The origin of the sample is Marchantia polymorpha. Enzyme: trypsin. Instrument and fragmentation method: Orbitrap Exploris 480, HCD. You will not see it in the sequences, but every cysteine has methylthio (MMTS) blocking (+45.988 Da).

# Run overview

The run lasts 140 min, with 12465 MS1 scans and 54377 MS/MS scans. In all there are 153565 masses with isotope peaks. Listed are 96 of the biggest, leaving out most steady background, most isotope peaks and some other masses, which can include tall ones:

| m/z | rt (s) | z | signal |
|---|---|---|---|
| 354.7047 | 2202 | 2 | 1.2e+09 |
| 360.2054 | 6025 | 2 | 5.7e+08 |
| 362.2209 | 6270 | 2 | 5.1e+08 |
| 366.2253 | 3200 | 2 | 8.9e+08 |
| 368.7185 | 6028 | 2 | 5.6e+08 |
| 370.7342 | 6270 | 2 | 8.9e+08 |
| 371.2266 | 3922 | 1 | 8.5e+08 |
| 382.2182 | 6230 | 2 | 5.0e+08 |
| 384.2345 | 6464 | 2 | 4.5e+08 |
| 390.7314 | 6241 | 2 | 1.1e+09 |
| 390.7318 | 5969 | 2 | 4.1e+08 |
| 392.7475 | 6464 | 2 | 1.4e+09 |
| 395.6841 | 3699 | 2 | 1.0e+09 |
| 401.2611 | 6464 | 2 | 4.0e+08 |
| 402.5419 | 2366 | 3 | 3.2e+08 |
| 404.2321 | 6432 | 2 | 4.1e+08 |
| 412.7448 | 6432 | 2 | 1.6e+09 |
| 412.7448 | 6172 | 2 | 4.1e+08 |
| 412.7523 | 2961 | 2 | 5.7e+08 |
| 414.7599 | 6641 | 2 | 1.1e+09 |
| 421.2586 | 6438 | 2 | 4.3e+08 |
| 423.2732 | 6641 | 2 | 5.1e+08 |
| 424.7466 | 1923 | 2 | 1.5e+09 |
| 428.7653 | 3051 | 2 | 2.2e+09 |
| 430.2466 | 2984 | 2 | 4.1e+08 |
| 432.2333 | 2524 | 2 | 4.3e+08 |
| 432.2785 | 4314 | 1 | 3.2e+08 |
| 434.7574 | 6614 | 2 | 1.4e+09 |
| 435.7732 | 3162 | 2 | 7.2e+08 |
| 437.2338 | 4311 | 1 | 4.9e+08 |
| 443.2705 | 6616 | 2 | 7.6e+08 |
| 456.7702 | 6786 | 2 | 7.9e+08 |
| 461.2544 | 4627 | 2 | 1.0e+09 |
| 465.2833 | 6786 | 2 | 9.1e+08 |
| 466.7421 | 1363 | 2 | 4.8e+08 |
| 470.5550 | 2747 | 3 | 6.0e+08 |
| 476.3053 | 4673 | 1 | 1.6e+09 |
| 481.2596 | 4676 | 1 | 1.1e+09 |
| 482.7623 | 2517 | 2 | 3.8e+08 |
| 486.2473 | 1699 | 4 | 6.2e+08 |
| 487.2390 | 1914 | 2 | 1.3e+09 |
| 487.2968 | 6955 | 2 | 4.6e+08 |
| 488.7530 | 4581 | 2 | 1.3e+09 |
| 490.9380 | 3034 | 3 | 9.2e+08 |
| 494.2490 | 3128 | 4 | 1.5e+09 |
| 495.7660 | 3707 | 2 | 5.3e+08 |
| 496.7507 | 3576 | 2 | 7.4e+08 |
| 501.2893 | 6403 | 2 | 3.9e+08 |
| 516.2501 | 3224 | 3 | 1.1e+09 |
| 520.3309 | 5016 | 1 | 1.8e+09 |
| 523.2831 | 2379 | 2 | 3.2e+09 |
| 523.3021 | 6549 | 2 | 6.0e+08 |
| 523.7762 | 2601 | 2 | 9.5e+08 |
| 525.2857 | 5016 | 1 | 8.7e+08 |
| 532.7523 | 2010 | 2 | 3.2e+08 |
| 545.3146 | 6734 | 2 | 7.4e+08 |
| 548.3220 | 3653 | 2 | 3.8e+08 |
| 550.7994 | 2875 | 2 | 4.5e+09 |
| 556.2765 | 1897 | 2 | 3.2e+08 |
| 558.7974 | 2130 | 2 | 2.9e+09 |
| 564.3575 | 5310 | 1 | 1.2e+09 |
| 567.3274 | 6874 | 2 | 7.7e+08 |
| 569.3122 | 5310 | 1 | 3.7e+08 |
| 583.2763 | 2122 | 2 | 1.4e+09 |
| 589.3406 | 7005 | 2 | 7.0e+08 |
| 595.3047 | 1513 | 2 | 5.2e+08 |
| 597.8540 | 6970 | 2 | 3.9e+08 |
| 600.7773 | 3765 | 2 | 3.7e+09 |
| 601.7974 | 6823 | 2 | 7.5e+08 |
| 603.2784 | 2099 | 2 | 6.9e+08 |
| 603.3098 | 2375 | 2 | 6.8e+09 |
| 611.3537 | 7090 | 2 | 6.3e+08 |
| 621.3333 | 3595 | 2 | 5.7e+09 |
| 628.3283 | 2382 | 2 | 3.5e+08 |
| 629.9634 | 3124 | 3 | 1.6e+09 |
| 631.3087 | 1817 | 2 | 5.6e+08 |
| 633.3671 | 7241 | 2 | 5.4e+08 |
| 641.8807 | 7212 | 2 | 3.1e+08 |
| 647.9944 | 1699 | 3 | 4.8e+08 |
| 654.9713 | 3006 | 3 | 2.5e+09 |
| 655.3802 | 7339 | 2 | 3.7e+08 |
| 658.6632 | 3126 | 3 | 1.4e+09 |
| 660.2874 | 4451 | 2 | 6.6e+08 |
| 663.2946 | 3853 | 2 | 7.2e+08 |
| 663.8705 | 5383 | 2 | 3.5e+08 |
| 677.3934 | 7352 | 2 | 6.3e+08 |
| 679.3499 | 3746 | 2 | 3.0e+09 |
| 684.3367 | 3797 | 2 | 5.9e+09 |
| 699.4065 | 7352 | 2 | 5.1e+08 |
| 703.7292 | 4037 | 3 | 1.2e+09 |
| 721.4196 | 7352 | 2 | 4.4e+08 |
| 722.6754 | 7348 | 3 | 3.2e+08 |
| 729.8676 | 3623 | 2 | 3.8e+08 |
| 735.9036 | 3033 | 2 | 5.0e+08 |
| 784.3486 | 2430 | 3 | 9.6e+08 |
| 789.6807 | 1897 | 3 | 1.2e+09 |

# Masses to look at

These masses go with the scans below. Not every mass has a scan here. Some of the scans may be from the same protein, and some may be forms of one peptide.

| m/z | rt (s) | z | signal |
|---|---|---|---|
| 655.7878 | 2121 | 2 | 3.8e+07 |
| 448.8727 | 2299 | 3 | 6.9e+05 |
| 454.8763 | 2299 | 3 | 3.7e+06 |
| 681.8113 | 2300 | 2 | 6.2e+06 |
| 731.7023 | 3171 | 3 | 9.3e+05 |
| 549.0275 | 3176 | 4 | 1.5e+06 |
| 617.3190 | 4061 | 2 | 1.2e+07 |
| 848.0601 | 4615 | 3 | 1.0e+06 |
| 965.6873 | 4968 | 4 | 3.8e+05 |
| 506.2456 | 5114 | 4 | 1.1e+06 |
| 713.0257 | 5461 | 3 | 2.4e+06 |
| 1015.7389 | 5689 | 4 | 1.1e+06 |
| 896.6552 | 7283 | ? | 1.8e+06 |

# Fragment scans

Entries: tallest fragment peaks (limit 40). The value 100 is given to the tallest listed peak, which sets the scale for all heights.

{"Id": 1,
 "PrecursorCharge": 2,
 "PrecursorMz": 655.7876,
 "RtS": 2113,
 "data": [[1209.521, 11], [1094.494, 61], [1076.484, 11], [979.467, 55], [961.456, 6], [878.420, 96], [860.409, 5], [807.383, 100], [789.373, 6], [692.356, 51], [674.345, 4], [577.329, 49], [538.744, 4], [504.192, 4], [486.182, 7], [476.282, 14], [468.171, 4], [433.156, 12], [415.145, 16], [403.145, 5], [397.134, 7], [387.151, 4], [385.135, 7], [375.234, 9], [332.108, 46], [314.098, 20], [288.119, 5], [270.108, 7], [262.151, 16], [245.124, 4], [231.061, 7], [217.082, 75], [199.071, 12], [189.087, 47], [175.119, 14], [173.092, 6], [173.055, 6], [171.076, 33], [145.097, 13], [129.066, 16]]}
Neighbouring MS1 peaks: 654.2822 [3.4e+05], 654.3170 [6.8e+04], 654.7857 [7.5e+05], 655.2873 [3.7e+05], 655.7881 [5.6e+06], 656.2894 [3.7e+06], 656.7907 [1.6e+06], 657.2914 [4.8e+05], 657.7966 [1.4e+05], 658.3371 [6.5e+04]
Hits:
1. TDDTADDTTLSR (0.99)
Fragment ions: 175.119 is y1, 262.151 is y2, 375.234 is y3, 476.282 is y4, 577.329 is y5, 692.356 is y6, 807.383 is y7, 878.420 is y8, 979.467 is y9, 1094.494 is y10, 1209.521 is y11, 217.082 is b2, 332.108 is b3, 433.156 is b4, 504.192 is b5, 245.124 is y2-NH3, 674.345 is y6-H2O, 789.373 is y7-H2O, 860.409 is y8-H2O, 961.456 is y9-H2O, 1076.484 is y10-H2O, 538.744 is y10-H2O^2, 199.071 is b2-H2O, 314.098 is b3-H2O, 415.145 is b4-H2O, 486.182 is b5-H2O, 189.087 is a2, 145.097 is int. TA-CO, 173.092 is int. TA, 231.061 is int. DD, 270.108 is int. DTA-H2O, 288.119 is int. DTA, 403.145 is int. DDTA

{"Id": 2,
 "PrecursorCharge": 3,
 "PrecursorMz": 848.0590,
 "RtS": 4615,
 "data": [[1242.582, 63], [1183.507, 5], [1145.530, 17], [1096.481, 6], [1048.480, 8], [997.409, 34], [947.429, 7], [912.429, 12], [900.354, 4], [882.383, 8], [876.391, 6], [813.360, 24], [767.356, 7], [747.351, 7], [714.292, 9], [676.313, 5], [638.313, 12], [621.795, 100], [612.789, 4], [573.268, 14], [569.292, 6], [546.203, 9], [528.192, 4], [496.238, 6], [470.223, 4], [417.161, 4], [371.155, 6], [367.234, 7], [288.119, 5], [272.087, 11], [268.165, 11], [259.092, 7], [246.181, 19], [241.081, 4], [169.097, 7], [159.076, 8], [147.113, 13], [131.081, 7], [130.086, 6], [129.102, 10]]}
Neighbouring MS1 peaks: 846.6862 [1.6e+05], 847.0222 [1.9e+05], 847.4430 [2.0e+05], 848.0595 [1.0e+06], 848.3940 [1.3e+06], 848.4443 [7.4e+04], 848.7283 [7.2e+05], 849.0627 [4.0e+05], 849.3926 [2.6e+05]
Hits:
1. SAEEEPAVVSDSVPPTAEAAEDDVK (0.99)
Fragment ions: 147.113 is y1, 246.181 is y2, 676.313 is y6, 747.351 is y7, 876.391 is y8, 947.429 is y9, 1048.480 is y10, 1145.530 is y11, 573.268 is y11^2, 1242.582 is y12, 621.795 is y12^2, 159.076 is b2, 288.119 is b3, 417.161 is b4, 546.203 is b5, 714.292 is b7, 813.360 is b8, 912.429 is b9, 129.102 is y1-H2O, 130.086 is y1-NH3, 612.789 is y12-H2O^2, 528.192 is b5-H2O, 1096.481 is b11-H2O, 1183.507 is b12-H2O, 131.081 is a2, 169.097 is int. PA, 241.081 is int. EE-H2O, 259.092 is int. EE, 268.165 is int. PAV, 367.234 is int. PAVV, 470.223 is int. PTAEA, 496.238 is int. PPTAE, 569.292 is int. PAVVSD

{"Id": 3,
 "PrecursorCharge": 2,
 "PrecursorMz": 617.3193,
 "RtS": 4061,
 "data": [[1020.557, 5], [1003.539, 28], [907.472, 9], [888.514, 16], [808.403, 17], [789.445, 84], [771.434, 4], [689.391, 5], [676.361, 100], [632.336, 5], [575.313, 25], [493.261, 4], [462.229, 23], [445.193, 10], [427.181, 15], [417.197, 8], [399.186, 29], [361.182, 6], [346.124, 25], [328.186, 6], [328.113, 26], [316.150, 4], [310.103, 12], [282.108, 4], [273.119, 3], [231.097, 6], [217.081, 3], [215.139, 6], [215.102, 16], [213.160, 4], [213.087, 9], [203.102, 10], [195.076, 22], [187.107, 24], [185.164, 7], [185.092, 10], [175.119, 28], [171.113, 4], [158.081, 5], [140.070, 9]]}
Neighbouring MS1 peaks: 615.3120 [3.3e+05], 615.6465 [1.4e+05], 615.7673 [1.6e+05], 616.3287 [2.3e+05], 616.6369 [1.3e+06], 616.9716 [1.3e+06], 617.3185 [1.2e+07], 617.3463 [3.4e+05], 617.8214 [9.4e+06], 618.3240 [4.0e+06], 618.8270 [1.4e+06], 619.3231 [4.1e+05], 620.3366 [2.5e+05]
Hits:
1. ETDVITLTADR (0.99)
Fragment ions: 175.119 is y1, 361.182 is y3, 462.229 is y4, 575.313 is y5, 676.361 is y6, 789.445 is y7, 888.514 is y8, 1003.539 is y9, 231.097 is b2, 346.124 is b3, 445.193 is b4, 273.119 is y2-NH3, 771.434 is y7-H2O, 213.087 is b2-H2O, 328.113 is b3-H2O, 427.181 is b4-H2O, 203.102 is a2, 417.197 is a4, 185.164 is int. VI-CO, 187.107 is int. DV-CO, 213.160 is int. VI, 215.102 is int. DV, 215.139 is int. IT, 217.081 is int. TD, 316.150 is int. TDV, 328.186 is int. DVI

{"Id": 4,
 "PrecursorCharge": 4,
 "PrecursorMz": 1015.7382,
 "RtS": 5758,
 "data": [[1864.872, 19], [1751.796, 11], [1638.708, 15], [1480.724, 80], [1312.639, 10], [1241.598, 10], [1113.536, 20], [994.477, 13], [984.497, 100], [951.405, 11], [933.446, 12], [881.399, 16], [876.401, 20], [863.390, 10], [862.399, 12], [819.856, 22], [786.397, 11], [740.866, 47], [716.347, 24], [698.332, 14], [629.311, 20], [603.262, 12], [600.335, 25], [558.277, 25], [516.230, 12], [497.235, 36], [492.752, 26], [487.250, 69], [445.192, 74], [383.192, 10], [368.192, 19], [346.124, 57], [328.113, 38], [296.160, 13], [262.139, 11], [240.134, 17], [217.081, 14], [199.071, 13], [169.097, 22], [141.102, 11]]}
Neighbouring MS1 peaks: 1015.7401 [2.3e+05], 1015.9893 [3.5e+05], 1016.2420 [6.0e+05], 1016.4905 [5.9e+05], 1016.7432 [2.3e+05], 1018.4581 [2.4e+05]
Hits:
1. DTEVIASPPTPAEQDDEKDTVDIIPAAQEPTADLPQDK (0.90)
Fragment ions: 262.139 is y2, 487.250 is y4, 600.335 is y5, 786.397 is y7, 984.497 is y9, 492.752 is y9^2, 1113.536 is y10, 1241.598 is y11, 1312.639 is y12, 1480.724 is y14, 740.866 is y14^2, 217.081 is b2, 346.124 is b3, 445.192 is b4, 558.277 is b5, 629.311 is b6, 716.347 is b7, 199.071 is b2-H2O, 328.113 is b3-H2O, 698.332 is b7-H2O, 141.102 is int. PA-CO, 169.097 is int. PA, 240.134 is int. PAA, 296.160 is int. PPT, 368.192 is int. PAAQ, 383.192 is int. SPPT, 497.235 is int. PAAQE

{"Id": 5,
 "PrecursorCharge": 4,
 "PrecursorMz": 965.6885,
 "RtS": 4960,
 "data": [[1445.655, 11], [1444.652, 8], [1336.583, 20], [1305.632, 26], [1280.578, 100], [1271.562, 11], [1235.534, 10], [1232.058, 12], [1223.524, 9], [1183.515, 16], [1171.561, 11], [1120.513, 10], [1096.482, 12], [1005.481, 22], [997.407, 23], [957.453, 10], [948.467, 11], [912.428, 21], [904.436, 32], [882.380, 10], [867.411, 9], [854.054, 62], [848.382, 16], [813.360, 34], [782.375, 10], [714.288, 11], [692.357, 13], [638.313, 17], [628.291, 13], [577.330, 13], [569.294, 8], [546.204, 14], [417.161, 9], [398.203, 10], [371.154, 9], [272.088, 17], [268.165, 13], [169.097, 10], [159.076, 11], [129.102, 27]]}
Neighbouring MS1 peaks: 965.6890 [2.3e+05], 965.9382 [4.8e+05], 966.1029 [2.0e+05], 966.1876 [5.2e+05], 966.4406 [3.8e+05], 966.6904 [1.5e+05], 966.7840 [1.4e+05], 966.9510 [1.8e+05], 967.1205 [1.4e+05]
Compared with scan 2, this peptide measures about 1317.57 Da heavier. Recurring here: scan 2's b2, b4, b5, b7, b8 and b9. Shifted by that mass, divided by the ion's charge: that scan's y11^2 to 1232.058 (y23^2 here), y12^2 to 1280.578 (y24^2 here).
Hits:
1. SAEEEPAVVSDSVPPTAEAAEDDVKTDDTPDDTTLSR (0.90)
Fragment ions: 577.330 is y5, 692.357 is y6, 904.436 is y8, 1005.481 is y9, 1120.513 is y10, 1235.534 is y11, 1336.583 is y12, 782.375 is y14^2, 1183.515 is y22^2, 1232.058 is y23^2, 1280.578 is y24^2, 854.054 is y24^3, 159.076 is b2, 417.161 is b4, 546.204 is b5, 714.288 is b7, 813.360 is b8, 912.428 is b9, 1271.562 is y24-H2O^2, 1096.482 is b11-H2O, 169.097 is int. PA, 268.165 is int. PAV, 569.294 is int. PAVVSD

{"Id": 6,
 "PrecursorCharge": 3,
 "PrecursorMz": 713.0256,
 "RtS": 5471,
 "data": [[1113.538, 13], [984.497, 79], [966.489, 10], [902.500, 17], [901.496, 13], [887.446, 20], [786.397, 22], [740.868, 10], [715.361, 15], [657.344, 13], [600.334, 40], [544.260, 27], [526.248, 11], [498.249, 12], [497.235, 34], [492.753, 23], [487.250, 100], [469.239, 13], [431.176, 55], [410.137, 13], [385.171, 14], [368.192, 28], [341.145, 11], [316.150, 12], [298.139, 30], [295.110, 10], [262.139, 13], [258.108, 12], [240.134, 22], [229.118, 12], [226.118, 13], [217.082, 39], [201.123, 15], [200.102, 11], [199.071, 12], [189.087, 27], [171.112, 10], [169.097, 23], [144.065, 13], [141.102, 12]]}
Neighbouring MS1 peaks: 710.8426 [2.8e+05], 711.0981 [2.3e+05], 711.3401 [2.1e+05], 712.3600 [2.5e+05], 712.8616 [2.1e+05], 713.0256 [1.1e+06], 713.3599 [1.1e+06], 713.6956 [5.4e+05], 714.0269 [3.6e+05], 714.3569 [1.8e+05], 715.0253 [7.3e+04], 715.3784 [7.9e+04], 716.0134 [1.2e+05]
Hits:
1. DTVDIIPAAQEPTADLPQDK (0.50)
2. DTVDILPAAQEPTADLPQDK (0.50)
The I/L forms fit the peaks equally well.
Fragment ions for the first candidate: 262.139 is y2, 487.250 is y4, 600.334 is y5, 715.361 is y6, 786.397 is y7, 887.446 is y8, 984.497 is y9, 492.753 is y9^2, 1113.538 is y10, 740.868 is y14^2, 217.082 is b2, 316.150 is b3, 431.176 is b4, 544.260 is b5, 657.344 is b6, 469.239 is y4-H2O, 966.489 is y9-H2O, 199.071 is b2-H2O, 298.139 is b3-H2O, 526.248 is b5-H2O, 189.087 is a2, 141.102 is int. PA-CO, 169.097 is int. PA, 200.102 is int. AQ, 201.123 is int. TV, 226.118 is int. PQ, 229.118 is int. DI, 240.134 is int. PAA, 258.108 is int. QE, 341.145 is int. PQD, 368.192 is int. PAAQ, 385.171 is int. PTAD, 497.235 is int. PAAQE

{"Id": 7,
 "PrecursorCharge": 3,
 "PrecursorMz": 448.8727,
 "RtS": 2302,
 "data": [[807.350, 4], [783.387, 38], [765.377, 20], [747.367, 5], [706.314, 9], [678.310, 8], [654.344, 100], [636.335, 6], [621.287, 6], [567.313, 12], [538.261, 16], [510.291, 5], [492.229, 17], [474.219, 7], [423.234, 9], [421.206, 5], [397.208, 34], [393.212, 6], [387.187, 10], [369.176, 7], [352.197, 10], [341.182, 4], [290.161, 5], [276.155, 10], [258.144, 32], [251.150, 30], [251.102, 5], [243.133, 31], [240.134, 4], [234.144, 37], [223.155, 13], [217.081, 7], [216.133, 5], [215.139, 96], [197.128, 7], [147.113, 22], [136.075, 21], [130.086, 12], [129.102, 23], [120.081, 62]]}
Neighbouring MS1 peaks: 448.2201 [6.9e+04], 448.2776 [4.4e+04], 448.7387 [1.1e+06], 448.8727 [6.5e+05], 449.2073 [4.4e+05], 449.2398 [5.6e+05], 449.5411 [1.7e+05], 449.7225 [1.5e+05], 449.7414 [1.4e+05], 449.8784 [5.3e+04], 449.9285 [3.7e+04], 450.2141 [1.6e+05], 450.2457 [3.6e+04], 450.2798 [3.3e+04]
Hits: none found

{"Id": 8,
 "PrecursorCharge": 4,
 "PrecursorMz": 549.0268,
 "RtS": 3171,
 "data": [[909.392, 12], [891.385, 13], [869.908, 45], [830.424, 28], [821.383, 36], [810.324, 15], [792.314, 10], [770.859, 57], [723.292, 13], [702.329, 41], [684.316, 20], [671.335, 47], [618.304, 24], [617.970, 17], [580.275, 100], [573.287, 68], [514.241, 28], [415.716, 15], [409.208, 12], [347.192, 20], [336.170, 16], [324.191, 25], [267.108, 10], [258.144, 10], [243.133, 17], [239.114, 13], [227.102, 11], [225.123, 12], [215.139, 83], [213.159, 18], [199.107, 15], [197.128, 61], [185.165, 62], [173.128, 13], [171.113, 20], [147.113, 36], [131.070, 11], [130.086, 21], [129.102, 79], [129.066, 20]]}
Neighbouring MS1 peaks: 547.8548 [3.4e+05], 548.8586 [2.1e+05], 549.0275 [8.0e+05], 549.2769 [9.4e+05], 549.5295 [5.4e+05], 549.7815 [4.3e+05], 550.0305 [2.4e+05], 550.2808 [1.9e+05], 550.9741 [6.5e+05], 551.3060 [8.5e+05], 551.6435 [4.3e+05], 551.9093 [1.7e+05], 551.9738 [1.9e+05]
Hits:
1. EIVLPTHEEESVKEPEAEK (0.99)
Fragment ions: 147.113 is y1, 347.192 is y3, 573.287 is y5, 702.329 is y6, 830.424 is y7, 415.716 is y7^2, 770.859 is y13^2, 514.241 is y13^3, 821.383 is y14^2, 869.908 is y15^2, 580.275 is y15^3, 617.970 is y16^3, 243.133 is b2, 129.102 is y1-H2O, 130.086 is y1-NH3, 258.144 is y2-H2O, 684.316 is y6-H2O, 225.123 is b2-H2O, 324.191 is b3-H2O, 215.139 is a2, 171.113 is int. PT-CO, 185.165 is int. IV-CO, 199.107 is int. PT, 213.159 is int. IV, 227.102 is int. EP, 239.114 is int. TH, 267.108 is int. HE, 723.292 is int. PTHEEE, 618.304 is y16^3 iso1

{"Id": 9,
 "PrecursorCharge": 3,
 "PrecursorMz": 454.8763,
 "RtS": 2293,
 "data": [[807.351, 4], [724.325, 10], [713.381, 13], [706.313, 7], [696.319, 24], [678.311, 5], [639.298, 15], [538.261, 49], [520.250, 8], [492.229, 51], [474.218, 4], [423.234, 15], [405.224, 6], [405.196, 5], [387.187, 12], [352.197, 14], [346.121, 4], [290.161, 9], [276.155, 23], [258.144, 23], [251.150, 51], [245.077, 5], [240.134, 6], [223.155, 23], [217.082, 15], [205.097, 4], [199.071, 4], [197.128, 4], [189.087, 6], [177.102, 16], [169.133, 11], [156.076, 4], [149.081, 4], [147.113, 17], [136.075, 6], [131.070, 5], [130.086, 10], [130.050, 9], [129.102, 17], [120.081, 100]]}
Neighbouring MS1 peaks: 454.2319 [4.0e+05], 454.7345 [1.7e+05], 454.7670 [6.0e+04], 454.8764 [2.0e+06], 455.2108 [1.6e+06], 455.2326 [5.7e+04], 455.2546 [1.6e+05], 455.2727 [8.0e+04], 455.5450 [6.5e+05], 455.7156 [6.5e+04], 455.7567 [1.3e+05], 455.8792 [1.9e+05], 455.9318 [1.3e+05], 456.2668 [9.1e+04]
Hits:
1. HLTADEGFSEEK (0.99)
Fragment ions: 147.113 is y1, 276.155 is y2, 405.196 is y3, 492.229 is y4, 639.298 is y5, 696.319 is y6, 251.150 is b2, 352.197 is b3, 423.234 is b4, 538.261 is b5, 724.325 is b7, 129.102 is y1-H2O, 130.086 is y1-NH3, 258.144 is y2-H2O, 387.187 is y3-H2O, 474.218 is y4-H2O, 678.311 is y6-H2O, 807.351 is y7-H2O, 405.224 is b4-H2O, 520.250 is b5-H2O, 706.313 is b7-H2O, 223.155 is a2, 177.102 is int. GF-CO, 189.087 is int. SE-CO, 199.071 is int. SE-H2O, 205.097 is int. GF, 217.082 is int. SE, 245.077 is int. DE, 120.081 is imm F

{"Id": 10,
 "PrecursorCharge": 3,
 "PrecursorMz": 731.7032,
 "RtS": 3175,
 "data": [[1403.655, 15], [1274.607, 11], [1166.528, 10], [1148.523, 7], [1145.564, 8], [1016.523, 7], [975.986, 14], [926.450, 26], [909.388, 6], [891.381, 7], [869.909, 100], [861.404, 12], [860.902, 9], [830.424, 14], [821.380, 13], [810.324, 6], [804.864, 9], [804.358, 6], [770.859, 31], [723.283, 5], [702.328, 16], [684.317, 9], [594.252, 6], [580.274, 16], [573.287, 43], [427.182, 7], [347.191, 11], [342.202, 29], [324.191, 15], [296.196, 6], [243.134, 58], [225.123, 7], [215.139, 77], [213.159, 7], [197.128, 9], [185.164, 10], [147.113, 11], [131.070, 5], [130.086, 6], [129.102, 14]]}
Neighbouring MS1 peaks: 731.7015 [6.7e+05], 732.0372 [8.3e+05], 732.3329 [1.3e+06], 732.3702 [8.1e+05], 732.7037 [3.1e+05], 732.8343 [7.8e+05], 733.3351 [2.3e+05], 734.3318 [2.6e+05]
Same neutral mass as scan 8, in a different charge state and at about the same time. Recurring here: that scan's y1, y3, y5, y6, y7, y13^2, y14^2 and y15^2.
Hits:
1. EIVLPTHEEESVKEPEAEK (0.99)
Fragment ions: 147.113 is y1, 347.191 is y3, 573.287 is y5, 702.328 is y6, 830.424 is y7, 1016.523 is y9, 1145.564 is y10, 1274.607 is y11, 1403.655 is y12, 770.859 is y13^2, 821.380 is y14^2, 869.909 is y15^2, 926.450 is y16^2, 975.986 is y17^2, 243.134 is b2, 342.202 is b3, 129.102 is y1-H2O, 130.086 is y1-NH3, 684.317 is y6-H2O, 860.902 is y15-H2O^2, 225.123 is b2-H2O, 324.191 is b3-H2O, 215.139 is a2, 185.164 is int. IV-CO, 213.159 is int. IV, 427.182 is int. EPEA, 594.252 is int. PTHEE, 861.404 is y15-H2O^2 iso1

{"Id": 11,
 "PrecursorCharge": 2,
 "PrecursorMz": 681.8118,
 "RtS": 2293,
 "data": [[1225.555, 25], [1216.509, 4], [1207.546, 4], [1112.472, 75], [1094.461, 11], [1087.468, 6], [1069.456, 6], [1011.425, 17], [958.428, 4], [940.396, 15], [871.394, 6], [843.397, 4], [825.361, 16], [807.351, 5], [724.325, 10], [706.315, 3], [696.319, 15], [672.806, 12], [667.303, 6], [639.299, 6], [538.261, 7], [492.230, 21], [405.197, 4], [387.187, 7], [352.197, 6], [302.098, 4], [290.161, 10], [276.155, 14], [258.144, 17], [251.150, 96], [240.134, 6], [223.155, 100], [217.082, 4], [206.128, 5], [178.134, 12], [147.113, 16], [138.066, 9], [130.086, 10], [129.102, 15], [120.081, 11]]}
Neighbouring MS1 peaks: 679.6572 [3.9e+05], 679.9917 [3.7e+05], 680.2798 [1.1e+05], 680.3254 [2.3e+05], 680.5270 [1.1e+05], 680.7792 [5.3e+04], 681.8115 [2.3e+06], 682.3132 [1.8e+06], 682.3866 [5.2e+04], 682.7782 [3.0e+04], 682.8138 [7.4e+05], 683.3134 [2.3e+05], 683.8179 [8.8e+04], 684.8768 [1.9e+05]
The same neutral mass as scan 9, in a different charge state and at about the same time. Shared peaks include scan 9's b5, b7, y1, y2, y3, y4, y5 and y6.
Hits:
1. HLTADEGFSEEK (0.99)
Fragment ions: 147.113 is y1, 276.155 is y2, 405.197 is y3, 492.230 is y4, 639.299 is y5, 696.319 is y6, 825.361 is y7, 940.396 is y8, 1011.425 is y9, 1112.472 is y10, 1225.555 is y11, 251.150 is b2, 352.197 is b3, 538.261 is b5, 667.303 is b6, 724.325 is b7, 871.394 is b8, 958.428 is b9, 1087.468 is b10, 1216.509 is b11, 129.102 is y1-H2O, 130.086 is y1-NH3, 258.144 is y2-H2O, 387.187 is y3-H2O, 807.351 is y7-H2O, 1094.461 is y10-H2O, 1207.546 is y11-H2O, 706.315 is b7-H2O, 1069.456 is b10-H2O, 223.155 is a2, 843.397 is a8, 672.806 is parent-H2O^2, 217.082 is int. SE, 302.098 is int. DEG, 120.081 is imm F

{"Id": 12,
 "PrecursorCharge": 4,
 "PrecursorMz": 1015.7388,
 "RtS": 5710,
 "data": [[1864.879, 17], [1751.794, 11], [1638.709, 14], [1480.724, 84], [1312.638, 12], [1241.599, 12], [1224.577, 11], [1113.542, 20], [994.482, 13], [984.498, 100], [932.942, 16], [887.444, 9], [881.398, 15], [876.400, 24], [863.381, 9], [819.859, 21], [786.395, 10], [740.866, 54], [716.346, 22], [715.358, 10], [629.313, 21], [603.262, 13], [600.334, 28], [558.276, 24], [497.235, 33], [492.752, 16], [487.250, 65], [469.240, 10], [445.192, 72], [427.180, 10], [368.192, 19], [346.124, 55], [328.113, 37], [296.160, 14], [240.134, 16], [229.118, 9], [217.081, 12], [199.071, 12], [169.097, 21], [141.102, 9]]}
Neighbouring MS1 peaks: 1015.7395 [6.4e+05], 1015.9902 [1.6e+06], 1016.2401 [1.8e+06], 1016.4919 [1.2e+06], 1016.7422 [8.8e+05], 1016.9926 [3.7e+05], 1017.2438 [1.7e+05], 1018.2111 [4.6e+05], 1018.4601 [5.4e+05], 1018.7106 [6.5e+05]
Same precursor as scan 4. Recurring here: scan 4's y7, y9, y9^2, y10, y11, y12, y14 and y14^2.
Hits:
1. DTEVIASPPTPAEQDDEKDTVDIIPAAQEPTADLPQDK (0.90)
Fragment ions: 487.250 is y4, 600.334 is y5, 715.358 is y6, 786.395 is y7, 887.444 is y8, 984.498 is y9, 492.752 is y9^2, 1113.542 is y10, 1241.599 is y11, 1312.638 is y12, 1480.724 is y14, 740.866 is y14^2, 217.081 is b2, 346.124 is b3, 445.192 is b4, 558.276 is b5, 629.313 is b6, 716.346 is b7, 469.240 is y4-H2O, 1224.577 is y11-NH3, 199.071 is b2-H2O, 328.113 is b3-H2O, 427.180 is b4-H2O, 141.102 is int. PA-CO, 169.097 is int. PA, 229.118 is int. EV, 240.134 is int. PAA, 296.160 is int. PPT, 368.192 is int. PAAQ, 497.235 is int. PAAQE

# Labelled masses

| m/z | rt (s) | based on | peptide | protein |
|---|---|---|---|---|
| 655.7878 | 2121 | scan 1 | TDDTADDTTLSR | Uncharacterized protein (A0A2R6WKH0) |
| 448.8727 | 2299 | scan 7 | unknown | - |
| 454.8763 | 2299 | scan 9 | HLTADEGFSEEK | Uncharacterized protein (A0A2R6WKH0) |
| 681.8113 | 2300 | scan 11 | HLTADEGFSEEK | Uncharacterized protein (A0A2R6WKH0) |
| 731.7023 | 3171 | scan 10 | EIVLPTHEEESVKEPEAEK | Uncharacterized protein (A0A2R6WKH0) |
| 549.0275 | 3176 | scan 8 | EIVLPTHEEESVKEPEAEK | Uncharacterized protein (A0A2R6WKH0) |
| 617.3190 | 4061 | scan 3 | ETDVITLTADR | Uncharacterized protein (A0A2R6WKH0) |
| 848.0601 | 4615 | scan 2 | SAEEEPAVVSDSVPPTAEAAEDDVK | Uncharacterized protein (A0A2R6WKH0) |
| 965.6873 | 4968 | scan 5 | SAEEEPAVVSDSVPPTAEAAEDDVKTDDTPDDTTLSR | Uncharacterized protein (A0A2R6WKH0) |
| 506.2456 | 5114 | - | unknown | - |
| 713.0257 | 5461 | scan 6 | DTVDIIPAAQEPTADLPQDK (I or L uncertain) | Uncharacterized protein (A0A2R6WKH0) |
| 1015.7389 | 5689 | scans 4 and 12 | DTEVIASPPTPAEQDDEKDTVDIIPAAQEPTADLPQDK | Uncharacterized protein (A0A2R6WKH0) |
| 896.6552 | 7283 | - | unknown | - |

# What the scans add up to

- Scans 1, 2, 3, 4, 5, 6, 8, 9, 10, 11 and 12: 8 peptides of Uncharacterized protein (MARPO_0081s0068, A0A2R6WKH0). These scans cover residues 1364-1394, 1464-1486, 1519-1556 and 1565-1601 of its 9934 residues.